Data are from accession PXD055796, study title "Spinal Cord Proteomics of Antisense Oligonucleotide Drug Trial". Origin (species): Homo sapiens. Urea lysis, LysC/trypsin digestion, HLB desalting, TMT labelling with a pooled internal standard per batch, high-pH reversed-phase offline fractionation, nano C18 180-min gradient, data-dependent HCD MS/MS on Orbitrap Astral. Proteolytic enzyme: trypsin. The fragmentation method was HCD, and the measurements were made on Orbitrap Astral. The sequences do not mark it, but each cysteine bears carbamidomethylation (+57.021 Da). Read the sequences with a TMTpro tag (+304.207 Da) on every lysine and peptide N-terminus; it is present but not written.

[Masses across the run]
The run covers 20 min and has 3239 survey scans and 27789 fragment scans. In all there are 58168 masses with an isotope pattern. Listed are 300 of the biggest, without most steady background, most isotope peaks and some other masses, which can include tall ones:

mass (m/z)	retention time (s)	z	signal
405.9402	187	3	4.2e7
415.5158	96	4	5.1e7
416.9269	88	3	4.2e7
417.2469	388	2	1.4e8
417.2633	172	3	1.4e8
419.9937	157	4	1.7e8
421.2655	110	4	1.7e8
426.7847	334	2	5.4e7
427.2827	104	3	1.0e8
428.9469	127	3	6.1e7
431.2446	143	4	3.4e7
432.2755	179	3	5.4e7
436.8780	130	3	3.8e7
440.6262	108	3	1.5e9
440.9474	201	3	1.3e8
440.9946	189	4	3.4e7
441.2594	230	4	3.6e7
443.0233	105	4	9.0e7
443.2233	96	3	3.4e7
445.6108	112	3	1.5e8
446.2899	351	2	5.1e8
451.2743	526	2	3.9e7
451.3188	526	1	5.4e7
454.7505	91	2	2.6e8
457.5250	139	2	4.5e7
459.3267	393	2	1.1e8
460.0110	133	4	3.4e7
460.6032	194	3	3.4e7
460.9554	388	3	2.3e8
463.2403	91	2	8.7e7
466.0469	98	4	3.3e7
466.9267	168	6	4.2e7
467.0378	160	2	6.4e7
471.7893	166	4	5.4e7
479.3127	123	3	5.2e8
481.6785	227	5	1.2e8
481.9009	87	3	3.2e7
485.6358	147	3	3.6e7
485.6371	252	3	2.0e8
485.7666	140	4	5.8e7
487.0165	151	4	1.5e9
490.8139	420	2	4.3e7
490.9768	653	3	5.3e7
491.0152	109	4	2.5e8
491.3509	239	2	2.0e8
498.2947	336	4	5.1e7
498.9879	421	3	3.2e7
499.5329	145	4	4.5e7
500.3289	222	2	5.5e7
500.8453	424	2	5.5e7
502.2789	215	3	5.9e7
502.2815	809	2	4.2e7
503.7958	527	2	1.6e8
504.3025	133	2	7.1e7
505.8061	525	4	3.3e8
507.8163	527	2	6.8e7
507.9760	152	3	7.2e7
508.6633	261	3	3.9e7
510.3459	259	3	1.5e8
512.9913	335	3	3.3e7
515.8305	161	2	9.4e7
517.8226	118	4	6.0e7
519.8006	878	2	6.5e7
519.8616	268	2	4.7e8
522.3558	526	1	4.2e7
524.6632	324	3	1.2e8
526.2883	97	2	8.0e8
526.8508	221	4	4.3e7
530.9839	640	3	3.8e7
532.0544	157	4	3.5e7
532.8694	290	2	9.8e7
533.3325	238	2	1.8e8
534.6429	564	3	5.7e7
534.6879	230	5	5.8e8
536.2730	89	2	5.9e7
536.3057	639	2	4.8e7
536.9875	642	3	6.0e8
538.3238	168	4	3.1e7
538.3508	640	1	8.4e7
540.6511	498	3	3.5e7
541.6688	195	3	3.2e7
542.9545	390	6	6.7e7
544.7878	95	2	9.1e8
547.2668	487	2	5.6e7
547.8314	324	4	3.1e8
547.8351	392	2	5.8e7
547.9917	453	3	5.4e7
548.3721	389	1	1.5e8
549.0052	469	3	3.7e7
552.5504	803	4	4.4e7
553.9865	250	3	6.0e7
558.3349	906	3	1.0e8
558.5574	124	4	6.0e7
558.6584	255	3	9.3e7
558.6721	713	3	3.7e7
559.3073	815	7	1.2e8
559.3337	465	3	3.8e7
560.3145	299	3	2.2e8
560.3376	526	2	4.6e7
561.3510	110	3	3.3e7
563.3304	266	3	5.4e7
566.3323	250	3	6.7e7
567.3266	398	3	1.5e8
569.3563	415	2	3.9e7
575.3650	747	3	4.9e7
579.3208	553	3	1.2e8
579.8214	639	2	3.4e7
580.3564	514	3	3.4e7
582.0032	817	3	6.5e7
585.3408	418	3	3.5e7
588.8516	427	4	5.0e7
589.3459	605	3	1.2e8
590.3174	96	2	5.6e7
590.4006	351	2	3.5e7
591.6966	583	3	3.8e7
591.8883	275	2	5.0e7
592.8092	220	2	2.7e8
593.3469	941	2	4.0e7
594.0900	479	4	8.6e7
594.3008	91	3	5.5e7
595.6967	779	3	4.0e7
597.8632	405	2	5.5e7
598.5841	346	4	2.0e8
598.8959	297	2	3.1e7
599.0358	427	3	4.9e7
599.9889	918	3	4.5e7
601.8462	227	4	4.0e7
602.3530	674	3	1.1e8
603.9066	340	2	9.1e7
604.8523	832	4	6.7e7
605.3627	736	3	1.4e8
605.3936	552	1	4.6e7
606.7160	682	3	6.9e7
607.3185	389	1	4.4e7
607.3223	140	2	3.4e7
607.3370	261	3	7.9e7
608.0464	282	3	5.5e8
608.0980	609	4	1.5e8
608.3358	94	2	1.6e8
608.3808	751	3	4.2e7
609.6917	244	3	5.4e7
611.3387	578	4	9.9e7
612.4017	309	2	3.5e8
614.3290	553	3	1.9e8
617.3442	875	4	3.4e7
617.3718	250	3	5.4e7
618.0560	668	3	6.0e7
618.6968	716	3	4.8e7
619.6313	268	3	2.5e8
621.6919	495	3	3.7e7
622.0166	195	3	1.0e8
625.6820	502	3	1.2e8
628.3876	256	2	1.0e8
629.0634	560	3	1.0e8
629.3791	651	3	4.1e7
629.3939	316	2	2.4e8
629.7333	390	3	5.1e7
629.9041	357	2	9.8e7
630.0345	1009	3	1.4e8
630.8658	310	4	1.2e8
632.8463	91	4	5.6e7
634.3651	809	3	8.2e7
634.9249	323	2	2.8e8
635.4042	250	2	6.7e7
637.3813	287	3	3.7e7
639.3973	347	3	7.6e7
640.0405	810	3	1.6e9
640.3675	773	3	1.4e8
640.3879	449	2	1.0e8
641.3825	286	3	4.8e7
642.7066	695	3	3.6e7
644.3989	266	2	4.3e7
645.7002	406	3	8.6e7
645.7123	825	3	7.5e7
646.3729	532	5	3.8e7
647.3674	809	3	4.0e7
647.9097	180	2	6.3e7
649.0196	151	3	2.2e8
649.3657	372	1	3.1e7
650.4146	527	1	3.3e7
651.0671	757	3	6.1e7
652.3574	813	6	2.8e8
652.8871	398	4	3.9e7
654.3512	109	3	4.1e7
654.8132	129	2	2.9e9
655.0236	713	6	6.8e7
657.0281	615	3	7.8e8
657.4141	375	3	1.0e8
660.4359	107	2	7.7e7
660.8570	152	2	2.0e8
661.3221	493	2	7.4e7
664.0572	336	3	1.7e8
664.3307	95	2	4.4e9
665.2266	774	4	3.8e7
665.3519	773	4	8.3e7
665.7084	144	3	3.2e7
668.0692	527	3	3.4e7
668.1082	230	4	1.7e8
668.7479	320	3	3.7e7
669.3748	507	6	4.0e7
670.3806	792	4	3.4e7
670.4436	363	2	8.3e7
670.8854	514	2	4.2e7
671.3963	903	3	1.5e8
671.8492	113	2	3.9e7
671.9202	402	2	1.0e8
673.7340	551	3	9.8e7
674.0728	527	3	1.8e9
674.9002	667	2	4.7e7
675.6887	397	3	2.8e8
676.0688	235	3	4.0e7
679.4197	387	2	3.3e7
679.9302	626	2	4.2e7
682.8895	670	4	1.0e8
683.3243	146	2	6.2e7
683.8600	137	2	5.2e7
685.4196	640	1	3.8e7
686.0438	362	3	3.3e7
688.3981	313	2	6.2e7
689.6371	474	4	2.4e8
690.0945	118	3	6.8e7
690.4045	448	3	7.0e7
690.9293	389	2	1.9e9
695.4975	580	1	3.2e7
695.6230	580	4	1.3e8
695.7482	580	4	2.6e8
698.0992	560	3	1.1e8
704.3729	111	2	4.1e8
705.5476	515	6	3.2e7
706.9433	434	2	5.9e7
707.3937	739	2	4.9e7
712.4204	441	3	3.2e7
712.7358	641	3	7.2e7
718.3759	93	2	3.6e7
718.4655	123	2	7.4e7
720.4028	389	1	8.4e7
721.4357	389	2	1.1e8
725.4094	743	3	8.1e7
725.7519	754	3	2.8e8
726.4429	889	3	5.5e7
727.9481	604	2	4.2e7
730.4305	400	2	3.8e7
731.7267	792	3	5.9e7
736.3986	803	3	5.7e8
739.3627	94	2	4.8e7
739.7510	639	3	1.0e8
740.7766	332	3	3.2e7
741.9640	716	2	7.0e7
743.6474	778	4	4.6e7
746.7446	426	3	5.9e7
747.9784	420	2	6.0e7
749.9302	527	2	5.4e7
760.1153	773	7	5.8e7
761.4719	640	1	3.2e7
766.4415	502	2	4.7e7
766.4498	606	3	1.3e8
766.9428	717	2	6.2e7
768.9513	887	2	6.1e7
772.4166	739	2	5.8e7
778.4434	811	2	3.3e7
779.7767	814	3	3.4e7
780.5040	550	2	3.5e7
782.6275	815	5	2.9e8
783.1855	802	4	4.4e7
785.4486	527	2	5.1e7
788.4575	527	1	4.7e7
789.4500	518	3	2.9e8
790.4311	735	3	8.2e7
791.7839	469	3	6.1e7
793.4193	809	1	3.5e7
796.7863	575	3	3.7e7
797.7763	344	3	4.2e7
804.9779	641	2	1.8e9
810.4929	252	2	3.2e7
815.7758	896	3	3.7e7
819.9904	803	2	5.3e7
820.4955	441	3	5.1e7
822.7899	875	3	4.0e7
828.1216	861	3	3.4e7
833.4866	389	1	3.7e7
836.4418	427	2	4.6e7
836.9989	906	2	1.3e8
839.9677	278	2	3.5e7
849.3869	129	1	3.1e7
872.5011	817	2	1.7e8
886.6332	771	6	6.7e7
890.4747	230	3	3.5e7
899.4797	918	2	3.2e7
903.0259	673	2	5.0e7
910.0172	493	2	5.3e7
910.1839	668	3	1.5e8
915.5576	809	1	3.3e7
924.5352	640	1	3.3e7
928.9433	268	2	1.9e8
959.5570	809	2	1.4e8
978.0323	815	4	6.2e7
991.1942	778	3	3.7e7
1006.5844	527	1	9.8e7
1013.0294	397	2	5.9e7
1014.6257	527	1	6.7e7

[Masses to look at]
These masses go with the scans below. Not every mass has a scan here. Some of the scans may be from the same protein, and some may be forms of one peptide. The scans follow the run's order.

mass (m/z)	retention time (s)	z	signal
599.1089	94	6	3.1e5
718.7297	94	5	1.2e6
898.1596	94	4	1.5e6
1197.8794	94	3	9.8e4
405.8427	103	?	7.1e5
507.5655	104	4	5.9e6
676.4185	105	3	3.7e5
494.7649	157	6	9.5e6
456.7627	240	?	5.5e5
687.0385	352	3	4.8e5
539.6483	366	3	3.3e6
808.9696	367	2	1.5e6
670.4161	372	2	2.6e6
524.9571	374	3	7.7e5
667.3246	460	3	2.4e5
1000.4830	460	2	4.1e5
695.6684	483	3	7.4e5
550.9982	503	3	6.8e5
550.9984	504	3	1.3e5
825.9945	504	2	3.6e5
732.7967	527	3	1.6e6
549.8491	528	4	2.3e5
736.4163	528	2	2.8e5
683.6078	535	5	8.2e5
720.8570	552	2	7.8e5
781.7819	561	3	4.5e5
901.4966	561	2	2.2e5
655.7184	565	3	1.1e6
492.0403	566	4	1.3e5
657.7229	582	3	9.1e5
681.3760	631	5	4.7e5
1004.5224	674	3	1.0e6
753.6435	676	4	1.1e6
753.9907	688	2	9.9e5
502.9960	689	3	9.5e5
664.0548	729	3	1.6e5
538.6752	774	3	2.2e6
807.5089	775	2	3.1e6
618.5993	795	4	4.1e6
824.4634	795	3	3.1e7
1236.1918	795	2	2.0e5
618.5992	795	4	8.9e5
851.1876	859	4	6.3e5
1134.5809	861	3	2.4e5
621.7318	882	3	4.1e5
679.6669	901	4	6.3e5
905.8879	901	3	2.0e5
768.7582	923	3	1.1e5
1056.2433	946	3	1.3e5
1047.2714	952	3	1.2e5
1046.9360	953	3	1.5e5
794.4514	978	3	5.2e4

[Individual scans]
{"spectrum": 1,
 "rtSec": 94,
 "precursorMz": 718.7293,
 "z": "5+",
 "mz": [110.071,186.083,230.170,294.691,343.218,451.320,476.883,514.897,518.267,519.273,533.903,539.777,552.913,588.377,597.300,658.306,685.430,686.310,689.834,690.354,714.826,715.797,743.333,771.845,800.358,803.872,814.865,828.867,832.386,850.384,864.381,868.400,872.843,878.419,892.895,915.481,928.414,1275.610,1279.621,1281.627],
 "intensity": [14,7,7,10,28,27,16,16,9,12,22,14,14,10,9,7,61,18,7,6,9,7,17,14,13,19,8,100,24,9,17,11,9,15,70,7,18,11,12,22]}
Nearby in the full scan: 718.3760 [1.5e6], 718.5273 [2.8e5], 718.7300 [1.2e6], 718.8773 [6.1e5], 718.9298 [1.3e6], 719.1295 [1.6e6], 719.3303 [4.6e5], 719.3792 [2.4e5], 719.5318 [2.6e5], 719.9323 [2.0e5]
Top hit: TDNAGDQHGGGGGGGGGAGAAGGGGGGENYDDPHK
Probability correct: 0.99
From: Heterogeneous nuclear ribonucleoprotein L (HNRNPL, P14866)
Labelled peaks: 451.320 (y1); 588.377 (y2); 294.691 (y2²⁺); 685.430 (y3); 343.218 (y3²⁺); 915.481 (y5); 539.777 (y6²⁺); 689.834 (y9²⁺); 803.872 (y13²⁺); 832.386 (y14²⁺); 878.419 (b6); 686.310 (b12²⁺); 714.826 (b13²⁺); 743.333 (b14²⁺); 771.845 (b15²⁺); 800.358 (b16²⁺); 828.867 (b17²⁺); 864.381 (b18²⁺); 892.895 (b19²⁺); 928.414 (b20²⁺); 110.071 (imm. H)

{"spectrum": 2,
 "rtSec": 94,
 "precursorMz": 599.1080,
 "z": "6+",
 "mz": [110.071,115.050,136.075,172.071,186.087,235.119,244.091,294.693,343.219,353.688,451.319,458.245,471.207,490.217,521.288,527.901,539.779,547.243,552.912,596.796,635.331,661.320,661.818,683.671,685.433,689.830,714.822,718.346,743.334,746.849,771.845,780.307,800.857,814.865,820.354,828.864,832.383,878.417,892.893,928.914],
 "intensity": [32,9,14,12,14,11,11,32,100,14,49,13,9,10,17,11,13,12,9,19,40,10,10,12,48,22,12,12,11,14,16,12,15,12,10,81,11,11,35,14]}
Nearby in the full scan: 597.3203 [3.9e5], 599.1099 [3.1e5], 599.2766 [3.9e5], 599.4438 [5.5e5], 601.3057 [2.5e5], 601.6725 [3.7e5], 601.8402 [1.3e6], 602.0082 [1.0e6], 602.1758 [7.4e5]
The same neutral mass as scan 1, at another charge and at about the same time. Recurring here: scan 1's b19²⁺, y1, y2²⁺, y3, y3²⁺, y6²⁺, y9²⁺ and y14²⁺.
Top hit: TDNAGDQHGGGGGGGGGAGAAGGGGGGENYDDPHK
Probability correct: 0.99
From: Heterogeneous nuclear ribonucleoprotein L (HNRNPL, P14866)
Labelled peaks: 451.319 (y1); 294.693 (y2²⁺); 685.433 (y3); 343.219 (y3²⁺); 458.245 (y5²⁺); 539.779 (y6²⁺); 596.796 (y7²⁺); 661.320 (y8²⁺); 689.830 (y9²⁺); 718.346 (y10²⁺); 746.849 (y11²⁺); 832.383 (y14²⁺); 521.288 (b2); 635.331 (b3); 878.417 (b6); 714.822 (b13²⁺); 743.334 (b14²⁺); 771.845 (b15²⁺); 828.864 (b17²⁺); 892.893 (b19²⁺); 820.354 (b17-NH3²⁺); 115.050 (int(GG)); 172.071 (int(GGG)); 186.087 (int(NA)); 235.119 (int(PH)); 244.091 (int(DQ)); 110.071 (imm. H); 136.075 (imm. Y); 661.818 (y8²⁺ iso1)

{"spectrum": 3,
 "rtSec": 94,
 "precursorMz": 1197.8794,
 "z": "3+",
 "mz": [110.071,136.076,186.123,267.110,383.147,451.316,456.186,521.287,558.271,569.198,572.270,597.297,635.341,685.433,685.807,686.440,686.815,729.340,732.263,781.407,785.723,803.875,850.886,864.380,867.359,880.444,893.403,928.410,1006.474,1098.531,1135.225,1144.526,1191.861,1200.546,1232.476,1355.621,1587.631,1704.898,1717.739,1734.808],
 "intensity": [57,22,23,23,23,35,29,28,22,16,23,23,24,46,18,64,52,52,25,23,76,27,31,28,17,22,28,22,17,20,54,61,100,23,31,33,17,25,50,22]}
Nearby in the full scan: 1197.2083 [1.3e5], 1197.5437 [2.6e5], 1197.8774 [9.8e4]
Top hit: TDNAGDQHGGGGGGGGGAGAAGGGGGGENYDDPHK with an M+2 precursor
Probability correct: 0.90
From: Heterogeneous nuclear ribonucleoprotein L (HNRNPL, P14866)
Labelled peaks: 451.316 (y1); 685.433 (y3); 803.875 (y13²⁺); 1734.808 (y15); 521.287 (b2); 635.341 (b3); 1006.474 (b7); 572.270 (b8²⁺); 1200.546 (b9); 864.380 (b18²⁺); 928.410 (b20²⁺); 110.071 (imm. H); 136.076 (imm. Y); 686.440 (y3 iso1)

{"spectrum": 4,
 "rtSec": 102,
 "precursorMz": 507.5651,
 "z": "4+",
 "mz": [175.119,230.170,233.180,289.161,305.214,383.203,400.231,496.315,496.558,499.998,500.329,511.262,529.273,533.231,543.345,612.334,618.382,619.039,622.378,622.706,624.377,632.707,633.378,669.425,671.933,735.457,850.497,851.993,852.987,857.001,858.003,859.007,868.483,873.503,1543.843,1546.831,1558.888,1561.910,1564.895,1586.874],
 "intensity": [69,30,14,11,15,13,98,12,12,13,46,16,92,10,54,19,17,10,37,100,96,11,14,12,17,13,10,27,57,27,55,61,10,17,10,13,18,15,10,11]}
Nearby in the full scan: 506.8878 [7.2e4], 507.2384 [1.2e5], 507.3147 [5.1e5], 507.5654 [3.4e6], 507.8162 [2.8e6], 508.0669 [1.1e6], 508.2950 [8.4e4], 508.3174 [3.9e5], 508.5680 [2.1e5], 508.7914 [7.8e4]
Top hit: LKTKDEPQR
Probability correct: 0.90
From: CD9 antigen (CD9, P21926)
Labelled peaks: 175.119 (y1); 400.231 (y3); 529.273 (y4); 500.329 (b5³⁺); 543.345 (b6³⁺); 618.382 (b8³⁺); 383.203 (y3-NH3); 511.262 (y4-H2O); 305.214 (cleaved tag)

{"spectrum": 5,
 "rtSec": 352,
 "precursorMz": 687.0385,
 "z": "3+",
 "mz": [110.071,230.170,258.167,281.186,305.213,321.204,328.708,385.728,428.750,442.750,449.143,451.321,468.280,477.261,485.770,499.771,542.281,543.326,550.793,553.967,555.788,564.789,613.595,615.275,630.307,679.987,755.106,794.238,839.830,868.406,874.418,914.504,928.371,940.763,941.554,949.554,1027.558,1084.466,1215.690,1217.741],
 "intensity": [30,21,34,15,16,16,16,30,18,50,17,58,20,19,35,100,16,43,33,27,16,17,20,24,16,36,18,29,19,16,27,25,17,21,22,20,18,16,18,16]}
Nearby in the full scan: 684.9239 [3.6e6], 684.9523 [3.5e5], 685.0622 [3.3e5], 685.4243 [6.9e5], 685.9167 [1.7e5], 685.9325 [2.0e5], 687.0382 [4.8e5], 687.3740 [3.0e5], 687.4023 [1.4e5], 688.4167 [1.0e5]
Top hit: THLNNNFMFGQK
Probability correct: 0.99
From: Heterogeneous nuclear ribonucleoprotein L (HNRNPL, P14866)
Labelled peaks: 451.321 (y1); 914.504 (y5); 543.326 (b2); 328.708 (b3²⁺); 385.728 (b4²⁺); 442.750 (b5²⁺); 499.771 (b6²⁺); 564.789 (b7-NH3²⁺); 630.307 (b8-NH3²⁺); 110.071 (imm. H); 305.213 (cleaved tag)

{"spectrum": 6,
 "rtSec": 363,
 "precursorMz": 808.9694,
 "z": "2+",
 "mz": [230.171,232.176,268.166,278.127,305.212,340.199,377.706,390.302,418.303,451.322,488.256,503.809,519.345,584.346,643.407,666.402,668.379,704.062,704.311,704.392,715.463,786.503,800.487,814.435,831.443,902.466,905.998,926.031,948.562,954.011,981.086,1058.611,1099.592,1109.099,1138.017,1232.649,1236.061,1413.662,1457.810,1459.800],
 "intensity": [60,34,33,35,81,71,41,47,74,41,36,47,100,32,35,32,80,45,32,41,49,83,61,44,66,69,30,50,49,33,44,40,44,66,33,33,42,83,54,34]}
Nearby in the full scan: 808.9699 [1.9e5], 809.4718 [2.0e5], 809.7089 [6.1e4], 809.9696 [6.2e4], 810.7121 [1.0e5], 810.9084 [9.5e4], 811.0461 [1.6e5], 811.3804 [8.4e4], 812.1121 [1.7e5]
Top hit: LTPVAYGCK
Probability correct: 0.99
From: 6-phosphofructo-2-kinase/fructose-2,6-bisphosphatase 1 (PFKFB1, P16118) (or a close relative)
Labelled peaks: 451.322 (y1); 668.379 (y3); 831.443 (y4); 902.466 (y5); 418.303 (b1); 519.345 (b2); 715.463 (b4); 786.503 (b5); 390.302 (a1); 268.166 (int(PVA)); 305.212 (cleaved tag)

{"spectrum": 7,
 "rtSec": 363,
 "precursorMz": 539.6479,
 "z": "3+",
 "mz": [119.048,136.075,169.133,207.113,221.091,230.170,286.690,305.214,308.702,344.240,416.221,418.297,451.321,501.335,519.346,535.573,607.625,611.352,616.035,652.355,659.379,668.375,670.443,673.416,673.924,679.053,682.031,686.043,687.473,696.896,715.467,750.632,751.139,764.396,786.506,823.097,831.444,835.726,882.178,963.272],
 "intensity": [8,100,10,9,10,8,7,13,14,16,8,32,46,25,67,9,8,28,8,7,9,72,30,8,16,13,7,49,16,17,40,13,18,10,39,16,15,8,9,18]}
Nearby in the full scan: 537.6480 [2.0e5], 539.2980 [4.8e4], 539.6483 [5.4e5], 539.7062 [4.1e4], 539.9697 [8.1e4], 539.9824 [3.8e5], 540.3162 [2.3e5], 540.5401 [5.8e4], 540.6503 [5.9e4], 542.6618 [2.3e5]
The same neutral mass as scan 6, in a different charge state and at about the same time. The peaks in common include that scan's b1, b2, b4, b5, y1, y3 and y4.
Top hit: LTPVAYGCK
Probability correct: 0.99
From: 6-phosphofructo-2-kinase/fructose-2,6-bisphosphatase 1 (PFKFB1, P16118) (or a close relative)
Labelled peaks: 451.321 (y1); 611.352 (y2); 668.375 (y3); 831.444 (y4); 416.221 (y4²⁺); 418.297 (b1); 519.346 (b2); 715.467 (b4); 786.506 (b5); 501.335 (b2-H2O); 687.473 (a4); 221.091 (int(YG)); 136.075 (imm. Y); 305.214 (cleaved tag)

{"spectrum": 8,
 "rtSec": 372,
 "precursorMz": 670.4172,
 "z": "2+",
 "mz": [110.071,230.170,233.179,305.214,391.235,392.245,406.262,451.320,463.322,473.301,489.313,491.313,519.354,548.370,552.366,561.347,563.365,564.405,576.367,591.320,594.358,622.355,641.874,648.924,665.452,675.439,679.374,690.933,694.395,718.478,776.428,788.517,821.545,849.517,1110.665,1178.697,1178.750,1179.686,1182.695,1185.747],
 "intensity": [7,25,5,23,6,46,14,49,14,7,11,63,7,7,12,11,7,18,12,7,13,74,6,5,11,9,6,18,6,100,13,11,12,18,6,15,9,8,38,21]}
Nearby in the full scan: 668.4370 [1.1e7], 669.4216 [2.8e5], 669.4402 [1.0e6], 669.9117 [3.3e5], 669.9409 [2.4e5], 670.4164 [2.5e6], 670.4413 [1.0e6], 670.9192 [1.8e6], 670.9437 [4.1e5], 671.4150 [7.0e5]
Top hit: SVMPGLK
Probability correct: 0.95
From: Inter-alpha-trypsin inhibitor heavy chain H4 (ITIH4, Q14624)
Labelled peaks: 451.320 (y1); 564.405 (y2); 718.478 (y4); 849.517 (y5); 392.245 (b1); 491.313 (b2); 622.355 (b3); 776.428 (b5); 473.301 (b2-H2O); 463.322 (a2); 594.358 (a3); 305.214 (cleaved tag)

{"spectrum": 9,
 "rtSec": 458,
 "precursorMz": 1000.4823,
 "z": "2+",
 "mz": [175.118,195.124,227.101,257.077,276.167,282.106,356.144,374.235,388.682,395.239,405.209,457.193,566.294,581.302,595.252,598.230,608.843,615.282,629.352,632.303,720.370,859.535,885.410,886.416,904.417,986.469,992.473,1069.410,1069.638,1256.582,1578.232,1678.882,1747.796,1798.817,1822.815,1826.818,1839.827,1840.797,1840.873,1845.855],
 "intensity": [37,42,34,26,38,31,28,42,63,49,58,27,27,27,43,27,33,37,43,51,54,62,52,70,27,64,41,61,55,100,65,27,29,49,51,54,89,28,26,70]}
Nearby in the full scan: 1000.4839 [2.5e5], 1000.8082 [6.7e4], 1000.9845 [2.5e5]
Top hit: CESGFIEELPEETR
Probability correct: 0.90
From: E3 ubiquitin-protein ligase RNF126 (RNF126, Q9BV68)
Labelled peaks: 175.118 (y1); 276.167 (y2); 405.209 (y3); 885.410 (b5); 1256.582 (b8); 566.294 (a2)

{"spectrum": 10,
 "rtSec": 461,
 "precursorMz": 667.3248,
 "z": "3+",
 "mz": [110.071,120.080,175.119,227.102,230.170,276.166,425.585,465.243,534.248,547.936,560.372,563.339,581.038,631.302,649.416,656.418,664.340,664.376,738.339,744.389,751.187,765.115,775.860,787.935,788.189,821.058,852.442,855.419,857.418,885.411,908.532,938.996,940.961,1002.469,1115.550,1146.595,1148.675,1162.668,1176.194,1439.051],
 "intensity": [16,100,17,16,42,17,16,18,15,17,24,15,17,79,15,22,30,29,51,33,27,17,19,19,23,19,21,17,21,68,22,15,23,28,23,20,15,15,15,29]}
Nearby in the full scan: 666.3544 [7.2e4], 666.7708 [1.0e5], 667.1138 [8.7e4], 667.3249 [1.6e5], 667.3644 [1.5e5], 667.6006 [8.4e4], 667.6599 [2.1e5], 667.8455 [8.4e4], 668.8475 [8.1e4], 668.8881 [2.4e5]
The same neutral mass as scan 9, in a different charge state and at about the same time. Recurring here: scan 9's b5, y1 and y2.
Top hit: CESGFIEELPEETR
Probability correct: 0.99
From: E3 ubiquitin-protein ligase RNF126 (RNF126, Q9BV68)
Labelled peaks: 175.119 (y1); 276.166 (y2); 534.248 (y4); 631.302 (y5); 744.389 (y6); 1002.469 (y8); 1115.550 (y9); 465.243 (b1); 738.339 (b4); 885.411 (b5); 855.419 (y7-H2O); 227.102 (int(PE)); 120.080 (imm. F)

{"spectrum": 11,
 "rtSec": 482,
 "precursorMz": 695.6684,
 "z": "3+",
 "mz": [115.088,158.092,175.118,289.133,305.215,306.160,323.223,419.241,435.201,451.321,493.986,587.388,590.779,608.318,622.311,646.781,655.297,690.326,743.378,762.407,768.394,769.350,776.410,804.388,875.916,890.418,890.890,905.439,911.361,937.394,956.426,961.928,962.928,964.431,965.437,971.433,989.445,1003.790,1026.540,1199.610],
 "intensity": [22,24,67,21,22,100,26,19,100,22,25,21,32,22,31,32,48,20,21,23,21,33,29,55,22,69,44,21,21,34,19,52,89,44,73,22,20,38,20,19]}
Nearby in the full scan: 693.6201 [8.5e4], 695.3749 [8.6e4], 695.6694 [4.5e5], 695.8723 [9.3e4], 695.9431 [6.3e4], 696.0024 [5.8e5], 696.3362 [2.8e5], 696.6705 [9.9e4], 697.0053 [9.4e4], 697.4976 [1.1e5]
Top hit: NEIDELRTEMDEMR
Probability correct: 0.99
From: Microtubule cross-linking factor 3 (MTCL3, Q5TF21)
Labelled peaks: 175.118 (y1); 306.160 (y2); 435.201 (y3); 911.361 (y7); 590.779 (y9²⁺); 655.297 (y10²⁺); 769.350 (y12²⁺); 776.410 (b4); 905.439 (b5); 768.394 (b10²⁺); 890.418 (b12²⁺); 158.092 (y1-NH3); 289.133 (y2-NH3); 646.781 (y10-NH3²⁺); 305.215 (cleaved tag)

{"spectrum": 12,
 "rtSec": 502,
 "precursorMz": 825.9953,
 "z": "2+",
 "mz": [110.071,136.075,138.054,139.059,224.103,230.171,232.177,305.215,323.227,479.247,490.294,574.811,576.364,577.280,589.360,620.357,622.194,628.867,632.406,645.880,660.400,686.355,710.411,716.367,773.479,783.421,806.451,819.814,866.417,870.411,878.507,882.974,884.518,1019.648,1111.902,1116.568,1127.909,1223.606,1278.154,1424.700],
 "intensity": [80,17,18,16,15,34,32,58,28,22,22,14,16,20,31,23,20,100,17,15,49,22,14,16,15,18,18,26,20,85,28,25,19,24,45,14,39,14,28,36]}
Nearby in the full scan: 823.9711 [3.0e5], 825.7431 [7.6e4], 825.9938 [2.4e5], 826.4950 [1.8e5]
Top hit: GGAVAIPSWGK
Probability correct: 0.90
From: Lanosterol synthase (LSS, P48449)
Labelled peaks: 878.507 (y5); 490.294 (b3); 589.360 (b4); 660.400 (b5); 773.479 (b6); 632.406 (a5); 305.215 (cleaved tag)

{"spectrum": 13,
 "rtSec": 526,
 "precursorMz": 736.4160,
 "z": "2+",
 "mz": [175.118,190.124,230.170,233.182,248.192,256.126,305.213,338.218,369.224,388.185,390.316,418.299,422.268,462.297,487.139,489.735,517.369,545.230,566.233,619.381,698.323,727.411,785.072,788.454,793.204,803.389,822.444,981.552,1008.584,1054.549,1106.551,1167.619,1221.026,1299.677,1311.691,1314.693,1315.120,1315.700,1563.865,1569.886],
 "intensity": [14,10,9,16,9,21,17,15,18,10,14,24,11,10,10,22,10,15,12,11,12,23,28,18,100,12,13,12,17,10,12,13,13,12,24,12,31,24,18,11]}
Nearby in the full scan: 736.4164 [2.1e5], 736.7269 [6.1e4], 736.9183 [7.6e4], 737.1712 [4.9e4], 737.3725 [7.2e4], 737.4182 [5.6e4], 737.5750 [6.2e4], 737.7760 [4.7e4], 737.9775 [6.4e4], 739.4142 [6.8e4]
Top hit: IVLSGGSTMFR
Probability correct: 0.70
From: Actin-related protein 3 (ACTR3, P61158), if the peptide is right
Labelled peaks: 175.118 (y1); 698.323 (y6); 1054.549 (y10); 418.299 (b1); 517.369 (b2); 727.411 (prec-H2O²⁺); 305.213 (cleaved tag)

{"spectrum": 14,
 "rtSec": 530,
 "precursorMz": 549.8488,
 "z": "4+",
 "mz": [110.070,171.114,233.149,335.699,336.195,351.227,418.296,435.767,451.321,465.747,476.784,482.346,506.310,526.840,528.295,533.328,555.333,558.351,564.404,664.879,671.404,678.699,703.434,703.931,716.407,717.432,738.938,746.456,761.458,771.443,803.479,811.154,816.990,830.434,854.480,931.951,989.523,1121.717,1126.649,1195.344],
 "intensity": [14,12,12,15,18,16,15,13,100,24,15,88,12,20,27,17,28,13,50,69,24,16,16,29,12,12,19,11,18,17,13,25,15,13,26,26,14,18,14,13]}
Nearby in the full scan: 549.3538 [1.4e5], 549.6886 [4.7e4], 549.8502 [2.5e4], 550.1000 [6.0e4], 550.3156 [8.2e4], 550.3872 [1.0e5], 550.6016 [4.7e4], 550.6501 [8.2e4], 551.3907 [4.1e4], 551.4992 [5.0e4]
Top hit: ILKPTDENLLK
Probability correct: 0.98
From: Large ribosomal subunit protein uL15m (MRPL15, Q9P015)
Labelled peaks: 451.321 (y1); 564.404 (y2); 418.296 (b1); 482.346 (b3²⁺); 703.434 (b7²⁺); 816.990 (b9²⁺)

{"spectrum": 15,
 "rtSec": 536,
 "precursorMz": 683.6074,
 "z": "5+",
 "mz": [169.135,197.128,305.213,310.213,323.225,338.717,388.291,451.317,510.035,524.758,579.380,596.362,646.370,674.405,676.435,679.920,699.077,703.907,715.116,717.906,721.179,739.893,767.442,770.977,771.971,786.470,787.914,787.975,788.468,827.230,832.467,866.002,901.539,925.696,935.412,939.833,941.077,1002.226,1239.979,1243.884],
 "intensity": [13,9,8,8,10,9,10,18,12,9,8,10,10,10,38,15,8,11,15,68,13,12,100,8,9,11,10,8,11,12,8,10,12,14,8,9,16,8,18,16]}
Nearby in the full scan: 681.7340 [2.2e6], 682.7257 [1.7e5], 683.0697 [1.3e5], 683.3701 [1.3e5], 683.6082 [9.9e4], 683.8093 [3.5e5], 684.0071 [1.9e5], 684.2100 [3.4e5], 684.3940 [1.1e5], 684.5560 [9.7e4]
Top hit: LKPDEGGEVPVLNVSYKPQK
Probability correct: 0.90
From: ATP-binding cassette sub-family E member 1 (ABCE1, P61221)
Labelled peaks: 451.317 (y1); 579.380 (y2); 676.435 (y3); 338.717 (y3²⁺); 679.920 (y6²⁺); 786.470 (y8²⁺); 941.077 (y11²⁺); 596.362 (b5²⁺); 717.906 (b8²⁺); 767.442 (b9²⁺); 169.135 (int(VP-CO)); 197.128 (int(VP)); 310.213 (int(PVL)); 305.213 (cleaved tag)

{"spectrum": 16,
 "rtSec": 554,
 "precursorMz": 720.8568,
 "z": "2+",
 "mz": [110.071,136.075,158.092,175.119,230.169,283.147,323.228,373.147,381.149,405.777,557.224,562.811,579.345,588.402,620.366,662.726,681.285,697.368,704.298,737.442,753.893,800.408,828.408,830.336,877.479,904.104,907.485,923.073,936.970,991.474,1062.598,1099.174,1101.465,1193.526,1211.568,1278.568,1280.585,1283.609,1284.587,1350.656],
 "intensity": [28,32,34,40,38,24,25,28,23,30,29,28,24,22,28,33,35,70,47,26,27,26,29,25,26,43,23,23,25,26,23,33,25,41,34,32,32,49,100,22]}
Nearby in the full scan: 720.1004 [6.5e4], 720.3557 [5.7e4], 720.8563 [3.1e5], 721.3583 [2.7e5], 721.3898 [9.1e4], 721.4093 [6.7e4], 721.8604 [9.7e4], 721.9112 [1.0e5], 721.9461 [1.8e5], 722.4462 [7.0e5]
Top hit: MNFMYFQR
Probability correct: 0.98
From: Cytoplasmic FMR1-interacting protein 1 (CYFIP1, Q7L576)
Labelled peaks: 175.119 (y1); 697.368 (b3); 828.408 (b4); 991.474 (b5); 158.092 (y1-NH3); 800.408 (a4); 136.075 (imm. Y)

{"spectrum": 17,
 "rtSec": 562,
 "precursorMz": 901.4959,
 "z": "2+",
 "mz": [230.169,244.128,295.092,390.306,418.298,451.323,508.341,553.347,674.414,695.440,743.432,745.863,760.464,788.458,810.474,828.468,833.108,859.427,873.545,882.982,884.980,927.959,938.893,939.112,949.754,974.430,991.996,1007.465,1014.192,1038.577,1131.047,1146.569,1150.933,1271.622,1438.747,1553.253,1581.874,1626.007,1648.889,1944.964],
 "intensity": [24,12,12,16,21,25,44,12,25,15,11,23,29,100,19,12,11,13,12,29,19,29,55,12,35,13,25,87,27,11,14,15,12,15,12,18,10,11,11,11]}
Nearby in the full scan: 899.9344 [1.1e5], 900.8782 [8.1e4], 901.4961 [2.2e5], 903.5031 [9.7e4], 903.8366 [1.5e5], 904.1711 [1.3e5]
Top hit: LLGPCM[Oxidation]DIMK
Probability correct: 0.90
From: cAMP-dependent protein kinase type II-alpha regulatory subunit (PRKAR2A, P13861)
Labelled peaks: 451.323 (y1); 695.440 (y3); 810.474 (y4); 1271.622 (y8); 418.298 (b1); 390.306 (a1)

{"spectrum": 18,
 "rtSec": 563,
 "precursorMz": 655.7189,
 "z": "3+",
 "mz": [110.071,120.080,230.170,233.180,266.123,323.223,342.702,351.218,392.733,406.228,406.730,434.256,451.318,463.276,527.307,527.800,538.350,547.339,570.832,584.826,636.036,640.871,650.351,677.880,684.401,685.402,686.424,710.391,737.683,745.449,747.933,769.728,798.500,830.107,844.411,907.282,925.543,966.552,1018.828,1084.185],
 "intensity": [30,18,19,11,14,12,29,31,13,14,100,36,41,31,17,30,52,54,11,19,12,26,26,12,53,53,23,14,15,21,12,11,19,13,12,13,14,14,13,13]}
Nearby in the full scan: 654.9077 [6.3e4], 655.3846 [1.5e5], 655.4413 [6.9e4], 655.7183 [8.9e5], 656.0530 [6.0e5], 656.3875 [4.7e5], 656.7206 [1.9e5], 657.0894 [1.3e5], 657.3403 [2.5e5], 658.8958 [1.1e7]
Top hit: ELHQLQNLFSK
Probability correct: 0.99
From: GPI ethanolamine phosphate transferase 3, catalytic subunit (PIGO, Q8TEQ8)
Labelled peaks: 451.318 (y1); 538.350 (y2); 798.500 (y4); 434.256 (b1); 547.339 (b2); 684.401 (b3); 342.702 (b3²⁺); 406.730 (b4²⁺); 925.543 (b5); 463.276 (b5²⁺); 527.307 (b6²⁺); 640.871 (b8²⁺); 266.123 (int(HQ)); 110.071 (imm. H); 120.080 (imm. F)

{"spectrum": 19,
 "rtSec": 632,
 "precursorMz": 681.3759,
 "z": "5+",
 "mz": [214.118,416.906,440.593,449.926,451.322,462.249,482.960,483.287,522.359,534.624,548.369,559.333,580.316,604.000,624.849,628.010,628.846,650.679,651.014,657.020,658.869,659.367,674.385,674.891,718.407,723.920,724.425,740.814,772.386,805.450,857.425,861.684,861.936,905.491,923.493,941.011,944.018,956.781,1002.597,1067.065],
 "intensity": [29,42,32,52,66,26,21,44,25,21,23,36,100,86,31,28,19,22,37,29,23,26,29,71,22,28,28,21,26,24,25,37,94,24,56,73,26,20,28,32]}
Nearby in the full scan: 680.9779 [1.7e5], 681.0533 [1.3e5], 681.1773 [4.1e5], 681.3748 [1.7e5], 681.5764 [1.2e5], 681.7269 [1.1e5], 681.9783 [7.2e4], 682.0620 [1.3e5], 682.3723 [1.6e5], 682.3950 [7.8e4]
Top hit: NKHEMVVYEAASAIVNLPGCSAK with an M+2 precursor
Probability correct: 0.90
Alternatives: NKHEMVVYEAASAIVN[Deamidated]LPGCSAK with an M+1 precursor (confidence 0.05)
The extra dalton could be deamidation or an isotope peak.
From: Coatomer subunit gamma-1 (COPG1, Q9Y678)
Labelled peaks (first sequence): 451.322 (y1); 522.359 (y2); 923.493 (y6); 462.249 (y6²⁺); 559.333 (b4²⁺); 624.849 (b5²⁺); 416.906 (b5³⁺); 674.385 (b6²⁺); 449.926 (b6³⁺); 723.920 (b7²⁺); 805.450 (b8²⁺); 580.316 (b9³⁺); 905.491 (b10²⁺); 604.000 (b10³⁺); 941.011 (b11²⁺); 214.118 (int(VN)); 674.891 (b6²⁺ iso1); 724.425 (b7²⁺ iso1)

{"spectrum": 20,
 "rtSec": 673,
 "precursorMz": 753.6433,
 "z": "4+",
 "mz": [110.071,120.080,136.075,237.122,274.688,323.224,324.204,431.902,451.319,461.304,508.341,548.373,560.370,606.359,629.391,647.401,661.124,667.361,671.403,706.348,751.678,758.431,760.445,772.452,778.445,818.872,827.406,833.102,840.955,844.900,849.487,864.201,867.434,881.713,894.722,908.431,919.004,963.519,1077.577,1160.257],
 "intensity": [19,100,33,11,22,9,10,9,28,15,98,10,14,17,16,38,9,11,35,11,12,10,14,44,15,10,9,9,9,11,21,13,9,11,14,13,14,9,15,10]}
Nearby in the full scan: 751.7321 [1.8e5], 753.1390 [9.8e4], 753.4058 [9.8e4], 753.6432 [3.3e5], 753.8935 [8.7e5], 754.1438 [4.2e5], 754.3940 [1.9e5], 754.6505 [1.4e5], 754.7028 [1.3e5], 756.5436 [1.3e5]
Top hit: GVVSMANNGPNTNGSQFFITYGK
Probability correct: 0.99
From: Peptidyl-prolyl cis-trans isomerase-like 3 (PPIL3, Q9H2H8)
Labelled peaks: 451.319 (y1); 508.341 (y2); 671.403 (y3); 772.452 (y4); 461.304 (b2); 560.370 (b3); 647.401 (b4); 778.445 (b5); 849.487 (b6); 963.519 (b7); 1077.577 (b8); 629.391 (b4-H2O); 120.080 (imm. F); 136.075 (imm. Y)

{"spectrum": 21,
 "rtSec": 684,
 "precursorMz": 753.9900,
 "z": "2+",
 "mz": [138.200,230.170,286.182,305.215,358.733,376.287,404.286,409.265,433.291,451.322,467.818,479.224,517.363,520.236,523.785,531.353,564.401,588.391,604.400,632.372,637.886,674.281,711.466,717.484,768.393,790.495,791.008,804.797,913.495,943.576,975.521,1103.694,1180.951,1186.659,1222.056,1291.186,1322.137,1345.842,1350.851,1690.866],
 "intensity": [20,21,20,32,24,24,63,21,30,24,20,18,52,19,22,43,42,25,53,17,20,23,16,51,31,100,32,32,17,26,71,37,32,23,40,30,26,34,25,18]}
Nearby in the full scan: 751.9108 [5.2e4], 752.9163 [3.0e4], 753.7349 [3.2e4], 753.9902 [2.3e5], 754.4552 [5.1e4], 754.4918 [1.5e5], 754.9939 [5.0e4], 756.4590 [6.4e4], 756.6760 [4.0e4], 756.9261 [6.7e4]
Top hit: VISLPELK
Probability correct: 0.99
From: SPARC-related modular calcium-binding protein 1 (SMOC1, Q9H4F8)
Labelled peaks: 451.322 (y1); 564.401 (y2); 790.495 (y4); 1103.694 (y7); 404.286 (b1); 517.363 (b2); 604.400 (b3); 717.484 (b4); 943.576 (b6); 376.287 (a1); 305.215 (cleaved tag)

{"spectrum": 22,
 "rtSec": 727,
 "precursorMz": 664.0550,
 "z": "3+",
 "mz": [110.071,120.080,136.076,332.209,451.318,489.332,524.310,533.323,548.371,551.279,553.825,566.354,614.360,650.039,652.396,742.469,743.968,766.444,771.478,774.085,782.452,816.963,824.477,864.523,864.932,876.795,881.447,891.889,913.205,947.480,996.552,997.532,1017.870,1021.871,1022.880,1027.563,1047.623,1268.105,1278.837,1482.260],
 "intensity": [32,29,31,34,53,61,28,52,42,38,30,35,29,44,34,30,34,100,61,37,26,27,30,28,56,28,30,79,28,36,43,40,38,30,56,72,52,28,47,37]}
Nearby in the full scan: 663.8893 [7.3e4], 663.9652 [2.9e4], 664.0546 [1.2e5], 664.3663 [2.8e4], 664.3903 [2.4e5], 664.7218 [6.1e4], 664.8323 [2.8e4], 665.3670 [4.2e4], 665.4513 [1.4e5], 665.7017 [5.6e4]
Top hit: ALYNLVSVYPDK
Probability correct: 0.99
From: Protein zer-1 homolog (ZER1, Q7Z7L7)
Labelled peaks: 451.318 (y1); 566.354 (y2); 332.209 (y3²⁺); 489.332 (b2); 652.396 (b3); 766.444 (b4); 1047.623 (b7-H2O); 136.076 (imm. Y)

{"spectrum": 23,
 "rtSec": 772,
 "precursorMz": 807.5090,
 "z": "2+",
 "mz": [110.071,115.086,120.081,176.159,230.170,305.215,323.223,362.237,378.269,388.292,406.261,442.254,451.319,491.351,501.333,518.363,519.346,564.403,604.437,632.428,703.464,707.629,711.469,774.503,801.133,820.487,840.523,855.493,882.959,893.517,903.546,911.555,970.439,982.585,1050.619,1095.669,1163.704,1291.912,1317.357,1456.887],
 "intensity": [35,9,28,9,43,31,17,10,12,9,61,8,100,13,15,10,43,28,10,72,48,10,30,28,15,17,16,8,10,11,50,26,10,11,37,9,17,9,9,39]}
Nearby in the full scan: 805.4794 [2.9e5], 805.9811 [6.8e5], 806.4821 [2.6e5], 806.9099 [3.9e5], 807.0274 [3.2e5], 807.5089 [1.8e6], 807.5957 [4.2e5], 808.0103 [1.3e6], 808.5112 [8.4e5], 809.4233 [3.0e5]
Top hit: TLLAAEFLK
Probability correct: 0.99
From: T-complex protein 1 subunit eta (CCT7, Q99832)
Labelled peaks: 451.319 (y1); 564.403 (y2); 711.469 (y3); 840.523 (y4); 911.555 (y5); 982.585 (y6); 1095.669 (y7); 406.261 (b1); 519.346 (b2); 632.428 (b3); 703.464 (b4); 774.503 (b5); 903.546 (b6); 1050.619 (b7); 1163.704 (b8); 501.333 (b2-H2O); 378.269 (a1); 491.351 (a2); 604.437 (a3); 120.081 (imm. F); 305.215 (cleaved tag)

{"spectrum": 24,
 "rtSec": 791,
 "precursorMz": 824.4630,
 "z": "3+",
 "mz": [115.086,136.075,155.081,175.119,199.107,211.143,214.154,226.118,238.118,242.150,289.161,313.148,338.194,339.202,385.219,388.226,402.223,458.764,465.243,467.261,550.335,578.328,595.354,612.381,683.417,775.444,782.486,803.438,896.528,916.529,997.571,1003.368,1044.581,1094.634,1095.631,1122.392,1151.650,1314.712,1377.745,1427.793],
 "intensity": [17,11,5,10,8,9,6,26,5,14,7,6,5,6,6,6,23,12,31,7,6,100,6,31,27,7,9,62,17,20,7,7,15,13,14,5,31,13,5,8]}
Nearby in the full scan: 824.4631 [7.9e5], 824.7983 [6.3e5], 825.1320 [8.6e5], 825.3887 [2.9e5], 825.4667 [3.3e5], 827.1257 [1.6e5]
Top hit: CLPQIQLYGPTNVAPIINR
Probability correct: 0.99
From: Copine-6 (CPNE6, O95741)
Labelled peaks: 175.119 (y1); 289.161 (y2); 612.381 (y5); 683.417 (y6); 782.486 (y7); 896.528 (y8); 997.571 (y9); 1094.634 (y10); 1151.650 (y11); 1314.712 (y12); 1427.793 (y13); 465.243 (b1); 578.328 (b2); 803.438 (b4); 916.529 (b5); 1044.581 (b6); 1377.745 (b9); 385.219 (y3-NH3); 595.354 (y5-NH3); 550.335 (a2); 775.444 (a4); 155.081 (int(GP)); 199.107 (int(PT)); 211.143 (int(LP)); 214.154 (int(QI-CO)); 226.118 (int(PQ)); 242.150 (int(QI)); 313.148 (int(PTN)); 339.202 (int(LPQ)); 467.261 (int(PQIQ)); 136.075 (imm. Y); 1095.631 (y10 iso1)

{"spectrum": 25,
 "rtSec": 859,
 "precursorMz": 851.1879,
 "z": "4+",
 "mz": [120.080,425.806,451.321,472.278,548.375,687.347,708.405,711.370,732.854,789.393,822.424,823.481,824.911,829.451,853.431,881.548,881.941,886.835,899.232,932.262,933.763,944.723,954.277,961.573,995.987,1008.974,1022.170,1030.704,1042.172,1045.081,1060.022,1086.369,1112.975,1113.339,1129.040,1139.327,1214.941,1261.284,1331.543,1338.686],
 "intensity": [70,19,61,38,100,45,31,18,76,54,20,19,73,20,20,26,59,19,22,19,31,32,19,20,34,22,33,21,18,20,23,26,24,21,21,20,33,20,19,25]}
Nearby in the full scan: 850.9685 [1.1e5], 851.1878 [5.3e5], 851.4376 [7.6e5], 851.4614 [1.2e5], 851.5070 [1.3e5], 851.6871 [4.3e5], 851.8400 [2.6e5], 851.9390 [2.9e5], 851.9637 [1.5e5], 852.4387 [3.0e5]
Top hit: AIHYALNCCGLAGGVEQFISDICPK
Probability correct: 0.90
From: CD9 antigen (CD9, P21926)
Labelled peaks: 451.321 (y1); 548.375 (y2); 708.405 (y3); 732.854 (b10²⁺); 789.393 (b11²⁺); 824.911 (b12²⁺); 853.431 (b13²⁺); 881.941 (b14²⁺); 995.987 (b16²⁺); 1060.022 (b17²⁺); 1338.686 (b22-H2O²⁺); 120.080 (imm. F)

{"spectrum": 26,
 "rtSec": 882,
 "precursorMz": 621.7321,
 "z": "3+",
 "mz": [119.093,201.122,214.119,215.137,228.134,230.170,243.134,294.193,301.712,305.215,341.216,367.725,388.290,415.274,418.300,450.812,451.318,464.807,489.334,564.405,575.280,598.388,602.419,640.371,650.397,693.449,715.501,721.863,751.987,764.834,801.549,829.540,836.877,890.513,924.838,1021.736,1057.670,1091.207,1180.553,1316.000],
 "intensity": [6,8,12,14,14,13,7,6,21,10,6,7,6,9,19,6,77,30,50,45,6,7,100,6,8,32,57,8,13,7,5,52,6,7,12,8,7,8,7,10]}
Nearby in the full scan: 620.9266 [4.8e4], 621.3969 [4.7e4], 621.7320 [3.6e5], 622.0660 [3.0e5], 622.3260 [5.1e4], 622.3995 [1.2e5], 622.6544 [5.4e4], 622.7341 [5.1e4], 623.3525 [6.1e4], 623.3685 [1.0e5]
Top hit: IALLNVELELK
Probability correct: 0.99
From: T-complex protein 1 subunit eta (CCT7, Q99832)
Labelled peaks: 451.318 (y1); 564.405 (y2); 693.449 (y3); 418.300 (b1); 489.334 (b2); 602.419 (b3); 715.501 (b4); 829.540 (b5); 1057.670 (b7); 801.549 (a5); 214.119 (int(NV)); 215.137 (int(EL-CO)); 228.134 (int(LN)); 243.134 (int(EL)); 341.216 (int(LLN)); 305.215 (cleaved tag)

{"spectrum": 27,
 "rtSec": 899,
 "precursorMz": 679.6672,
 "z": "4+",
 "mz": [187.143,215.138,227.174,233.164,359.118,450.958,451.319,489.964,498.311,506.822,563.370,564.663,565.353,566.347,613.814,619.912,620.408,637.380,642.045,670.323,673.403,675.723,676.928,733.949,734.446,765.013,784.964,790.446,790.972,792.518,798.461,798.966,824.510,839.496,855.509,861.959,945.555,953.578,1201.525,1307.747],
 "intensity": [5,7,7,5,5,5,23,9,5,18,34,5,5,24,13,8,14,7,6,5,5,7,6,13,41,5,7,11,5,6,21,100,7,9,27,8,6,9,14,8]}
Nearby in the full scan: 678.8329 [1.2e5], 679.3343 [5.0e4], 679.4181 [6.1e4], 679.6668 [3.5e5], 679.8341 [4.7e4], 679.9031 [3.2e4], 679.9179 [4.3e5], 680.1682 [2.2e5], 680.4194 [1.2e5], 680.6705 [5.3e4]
Top hit: KFQILNDEIITILDK
Probability correct: 0.99
From: Cytoplasmic FMR1-interacting protein 1 (CYFIP1, Q7L576)
Labelled peaks: 451.319 (y1); 566.347 (y2); 792.518 (y4); 506.822 (b3²⁺); 563.370 (b4²⁺); 619.912 (b5²⁺); 676.928 (b6²⁺); 734.446 (b7²⁺); 798.966 (b8²⁺); 855.509 (b9²⁺); 673.403 (y9-H2O²⁺); 498.311 (b3-NH3²⁺); 790.446 (b8-NH3²⁺); 953.578 (b11-H2O²⁺); 187.143 (int(IT-CO)); 215.138 (int(IT)); 227.174 (int(IL)); 359.118 (int(NDE))

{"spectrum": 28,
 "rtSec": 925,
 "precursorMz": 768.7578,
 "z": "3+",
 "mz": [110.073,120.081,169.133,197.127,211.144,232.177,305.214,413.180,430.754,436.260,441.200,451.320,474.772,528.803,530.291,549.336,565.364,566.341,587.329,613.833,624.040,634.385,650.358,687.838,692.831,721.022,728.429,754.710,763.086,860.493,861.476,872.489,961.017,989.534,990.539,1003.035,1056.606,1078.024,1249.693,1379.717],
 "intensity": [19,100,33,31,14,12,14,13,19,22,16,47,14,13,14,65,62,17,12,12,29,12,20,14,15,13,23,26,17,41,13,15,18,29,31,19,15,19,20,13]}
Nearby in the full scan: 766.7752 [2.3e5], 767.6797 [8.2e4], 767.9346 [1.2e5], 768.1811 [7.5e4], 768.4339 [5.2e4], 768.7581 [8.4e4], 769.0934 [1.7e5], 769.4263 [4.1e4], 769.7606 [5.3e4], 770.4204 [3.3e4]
Top hit: MLPVDEFLPVMYNK
Probability correct: 0.99
From: Procollagen galactosyltransferase 2 (COLGALT2, Q8IYK4)
Labelled peaks: 451.320 (y1); 565.364 (y2); 728.429 (y3); 436.260 (b1); 549.336 (b2); 860.493 (b5); 989.534 (b6); 1249.693 (b8); 763.086 (prec-NH3³⁺); 169.133 (int(PV-CO)); 197.127 (int(PV)); 211.144 (int(LP)); 441.200 (int(PVDE)); 120.081 (imm. F); 305.214 (cleaved tag); 990.539 (b6 iso1)

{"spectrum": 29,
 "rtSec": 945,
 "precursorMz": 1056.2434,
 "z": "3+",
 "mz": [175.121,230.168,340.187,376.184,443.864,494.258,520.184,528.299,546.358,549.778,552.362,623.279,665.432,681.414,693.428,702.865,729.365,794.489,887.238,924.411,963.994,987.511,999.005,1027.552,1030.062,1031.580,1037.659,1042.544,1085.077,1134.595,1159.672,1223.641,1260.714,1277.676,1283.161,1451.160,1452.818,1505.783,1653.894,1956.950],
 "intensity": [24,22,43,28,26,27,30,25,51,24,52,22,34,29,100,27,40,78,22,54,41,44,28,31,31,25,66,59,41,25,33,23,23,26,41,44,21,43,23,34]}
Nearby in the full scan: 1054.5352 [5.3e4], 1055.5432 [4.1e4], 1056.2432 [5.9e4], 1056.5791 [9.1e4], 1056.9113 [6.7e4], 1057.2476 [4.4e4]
Top hit: IQFPIEM[Oxidation]SMPWILTDHILETK
Probability correct: 0.50
Alternatives: IQFPIEMSM[Oxidation]PWILTDHILETK (confidence 0.40)
The site of the modification is ambiguous.
From: Cytoplasmic FMR1-interacting protein 1 (CYFIP1, Q7L576) (or a close relative)
Labelled peaks (first sequence): 552.362 (y2); 681.414 (y3); 794.489 (y4); 1159.672 (y7); 1260.714 (y8); 546.358 (b2); 693.428 (b3); 665.432 (a3); 340.187 (int(PIE))

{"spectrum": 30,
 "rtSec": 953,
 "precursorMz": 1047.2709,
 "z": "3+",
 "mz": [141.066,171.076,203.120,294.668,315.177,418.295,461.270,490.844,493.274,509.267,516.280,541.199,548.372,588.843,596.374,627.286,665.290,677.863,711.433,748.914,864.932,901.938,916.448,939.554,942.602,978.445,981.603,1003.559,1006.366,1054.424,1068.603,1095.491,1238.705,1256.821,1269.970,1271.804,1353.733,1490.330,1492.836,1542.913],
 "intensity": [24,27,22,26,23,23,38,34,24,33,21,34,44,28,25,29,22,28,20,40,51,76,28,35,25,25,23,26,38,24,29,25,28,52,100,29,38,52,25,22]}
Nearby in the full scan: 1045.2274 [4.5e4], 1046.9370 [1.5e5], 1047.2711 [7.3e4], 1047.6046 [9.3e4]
Top hit: GYTLLSEGIDEMVGIIYKPK with an M+1 precursor
Probability correct: 0.85
From: U5 small nuclear ribonucleoprotein 200 kDa helicase (SNRNP200, O75643)
Labelled peaks: 548.372 (y2); 490.844 (y3²⁺); 1256.821 (y5); 939.554 (b6); 1068.603 (b7); 1238.705 (b9); 1353.733 (b10)

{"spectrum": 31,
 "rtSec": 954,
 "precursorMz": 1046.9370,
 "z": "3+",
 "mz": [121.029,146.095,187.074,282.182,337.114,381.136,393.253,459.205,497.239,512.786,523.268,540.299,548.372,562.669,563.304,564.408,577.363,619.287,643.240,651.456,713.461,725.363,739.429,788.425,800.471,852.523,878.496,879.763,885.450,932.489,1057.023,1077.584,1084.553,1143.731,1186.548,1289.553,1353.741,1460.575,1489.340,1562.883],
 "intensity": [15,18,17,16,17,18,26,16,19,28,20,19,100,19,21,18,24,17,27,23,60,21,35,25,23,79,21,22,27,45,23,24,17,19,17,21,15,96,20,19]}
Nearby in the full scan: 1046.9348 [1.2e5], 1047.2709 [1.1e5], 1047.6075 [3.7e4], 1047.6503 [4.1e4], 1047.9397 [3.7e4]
Top hit: GYTLLSEGIDEMVGIIYKPK
Probability correct: 0.85
From: U5 small nuclear ribonucleoprotein 200 kDa helicase (SNRNP200, O75643)
Labelled peaks: 548.372 (y2); 1143.731 (y4); 739.429 (b4); 852.523 (b5); 1353.741 (b10)

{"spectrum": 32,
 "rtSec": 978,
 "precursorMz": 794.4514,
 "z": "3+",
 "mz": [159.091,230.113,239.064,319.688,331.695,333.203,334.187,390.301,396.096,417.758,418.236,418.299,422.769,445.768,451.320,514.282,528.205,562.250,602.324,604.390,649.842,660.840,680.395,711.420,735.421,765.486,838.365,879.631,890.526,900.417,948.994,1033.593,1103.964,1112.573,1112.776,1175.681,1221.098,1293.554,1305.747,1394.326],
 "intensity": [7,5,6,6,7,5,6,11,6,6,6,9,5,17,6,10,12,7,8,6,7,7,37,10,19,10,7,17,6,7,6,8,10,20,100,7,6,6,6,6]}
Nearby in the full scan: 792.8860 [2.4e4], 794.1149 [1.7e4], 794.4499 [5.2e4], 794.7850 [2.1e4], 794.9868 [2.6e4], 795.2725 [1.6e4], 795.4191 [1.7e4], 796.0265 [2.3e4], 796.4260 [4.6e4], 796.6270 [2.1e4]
Top hit: FLDLPWEDVLLPHVLNR with an M+1 precursor
Probability correct: 0.80
From: F-box/LRR-repeat protein 15 (FBXL15, Q9H469), if the peptide is right
Labelled peaks: 319.688 (y5²⁺); 735.421 (y6); 1175.681 (y10); 680.395 (b3); 890.526 (b5); 159.091 (imm. W)

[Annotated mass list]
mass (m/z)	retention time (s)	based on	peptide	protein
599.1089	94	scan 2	TDNAGDQHGGGGGGGGGAGAAGGGGGGENYDDPHK	HNRNPL
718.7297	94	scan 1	TDNAGDQHGGGGGGGGGAGAAGGGGGGENYDDPHK	HNRNPL
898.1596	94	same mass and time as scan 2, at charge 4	TDNAGDQHGGGGGGGGGAGAAGGGGGGENYDDPHK	HNRNPL
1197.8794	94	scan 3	TDNAGDQHGGGGGGGGGAGAAGGGGGGENYDDPHK with an M+2 precursor	HNRNPL
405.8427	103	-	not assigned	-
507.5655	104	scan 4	LKTKDEPQR	CD9
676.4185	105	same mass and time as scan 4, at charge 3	LKTKDEPQR	CD9
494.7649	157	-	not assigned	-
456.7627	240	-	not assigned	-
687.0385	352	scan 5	THLNNNFMFGQK	HNRNPL
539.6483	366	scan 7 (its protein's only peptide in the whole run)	LTPVAYGCK	PFKFB1 (or a close relative) (rests on one peptide)
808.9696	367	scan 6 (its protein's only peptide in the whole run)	LTPVAYGCK	PFKFB1 (or a close relative) (rests on one peptide)
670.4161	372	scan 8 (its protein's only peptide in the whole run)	SVMPGLK	ITIH4 (rests on one peptide)
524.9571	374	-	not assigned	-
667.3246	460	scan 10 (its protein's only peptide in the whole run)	CESGFIEELPEETR	RNF126 (rests on one peptide)
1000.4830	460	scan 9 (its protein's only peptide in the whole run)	CESGFIEELPEETR	RNF126 (rests on one peptide)
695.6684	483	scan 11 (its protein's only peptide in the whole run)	NEIDELRTEMDEMR	MTCL3 (rests on one peptide)
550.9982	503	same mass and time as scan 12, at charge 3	GGAVAIPSWGK	LSS
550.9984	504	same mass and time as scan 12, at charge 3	GGAVAIPSWGK	LSS
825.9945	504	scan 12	GGAVAIPSWGK	LSS
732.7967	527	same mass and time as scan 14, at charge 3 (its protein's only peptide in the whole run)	ILKPTDENLLK	MRPL15 (rests on one peptide)
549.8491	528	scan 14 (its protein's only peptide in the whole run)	ILKPTDENLLK	MRPL15 (rests on one peptide)
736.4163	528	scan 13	IVLSGGSTMFR (uncertain)	ACTR3, if the peptide is right
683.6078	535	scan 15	LKPDEGGEVPVLNVSYKPQK	ABCE1
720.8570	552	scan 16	MNFMYFQR	CYFIP1
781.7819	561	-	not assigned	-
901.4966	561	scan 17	LLGPCM[Oxidation]DIMK	PRKAR2A
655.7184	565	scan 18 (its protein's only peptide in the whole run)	ELHQLQNLFSK	PIGO (rests on one peptide)
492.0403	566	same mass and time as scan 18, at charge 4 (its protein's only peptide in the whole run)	ELHQLQNLFSK	PIGO (rests on one peptide)
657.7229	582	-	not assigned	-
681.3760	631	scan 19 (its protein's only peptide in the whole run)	NKHEMVVYEAASAIVNLPGCSAK with an M+2 precursor	COPG1 (rests on one peptide)
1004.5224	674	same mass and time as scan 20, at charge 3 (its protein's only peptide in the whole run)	GVVSMANNGPNTNGSQFFITYGK	PPIL3 (rests on one peptide)
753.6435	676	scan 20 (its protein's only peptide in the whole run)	GVVSMANNGPNTNGSQFFITYGK	PPIL3 (rests on one peptide)
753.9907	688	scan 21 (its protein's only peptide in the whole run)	VISLPELK	SMOC1 (rests on one peptide)
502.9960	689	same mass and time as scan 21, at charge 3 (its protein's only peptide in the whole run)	VISLPELK	SMOC1 (rests on one peptide)
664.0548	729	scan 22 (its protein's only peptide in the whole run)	ALYNLVSVYPDK	ZER1 (rests on one peptide)
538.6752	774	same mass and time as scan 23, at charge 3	TLLAAEFLK	CCT7
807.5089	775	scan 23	TLLAAEFLK	CCT7
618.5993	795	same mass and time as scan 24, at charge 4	CLPQIQLYGPTNVAPIINR	CPNE6
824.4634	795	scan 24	CLPQIQLYGPTNVAPIINR	CPNE6
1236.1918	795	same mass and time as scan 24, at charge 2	CLPQIQLYGPTNVAPIINR	CPNE6
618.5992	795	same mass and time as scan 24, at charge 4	CLPQIQLYGPTNVAPIINR	CPNE6
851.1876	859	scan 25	AIHYALNCCGLAGGVEQFISDICPK	CD9
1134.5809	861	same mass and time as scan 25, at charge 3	AIHYALNCCGLAGGVEQFISDICPK	CD9
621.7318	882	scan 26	IALLNVELELK	CCT7
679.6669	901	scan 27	KFQILNDEIITILDK	CYFIP1
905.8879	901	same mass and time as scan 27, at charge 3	KFQILNDEIITILDK	CYFIP1
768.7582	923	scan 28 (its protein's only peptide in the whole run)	MLPVDEFLPVMYNK	COLGALT2 (rests on one peptide)
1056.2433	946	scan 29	IQFPIEM[Oxidation]SMPWILTDHILETK (site uncertain)	CYFIP1 (or a close relative)
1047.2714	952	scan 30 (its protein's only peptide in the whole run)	GYTLLSEGIDEMVGIIYKPK with an M+1 precursor	SNRNP200 (rests on one peptide)
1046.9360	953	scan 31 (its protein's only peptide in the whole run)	GYTLLSEGIDEMVGIIYKPK	SNRNP200 (rests on one peptide)
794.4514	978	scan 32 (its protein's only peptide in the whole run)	FLDLPWEDVLLPHVLNR with an M+1 precursor (uncertain)	FBXL15, if the peptide is right (rests on one peptide)

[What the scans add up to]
- Scans 1, 2, 3 and 5: 2 peptides of Heterogeneous nuclear ribonucleoprotein L (HNRNPL, P14866). These scans cover residues 63-97 and 437-448 of its 589 residues.
- Scans 4 and 25: 2 peptides of CD9 antigen (CD9, P21926). These scans cover residues 132-140 and 145-169 of its 228 residues.
- Scans 16, 27 and 29: 3 peptides of Cytoplasmic FMR1-interacting protein 1 (CYFIP1, Q7L576). These scans cover residues 123-130, 636-656 and 1210-1224 of its 1253 residues. 1 of the peptides could also come from a close relative.
- Scans 23 and 26: 2 peptides of T-complex protein 1 subunit eta (CCT7, Q99832). These scans cover residues 98-106 and 237-247 of its 543 residues.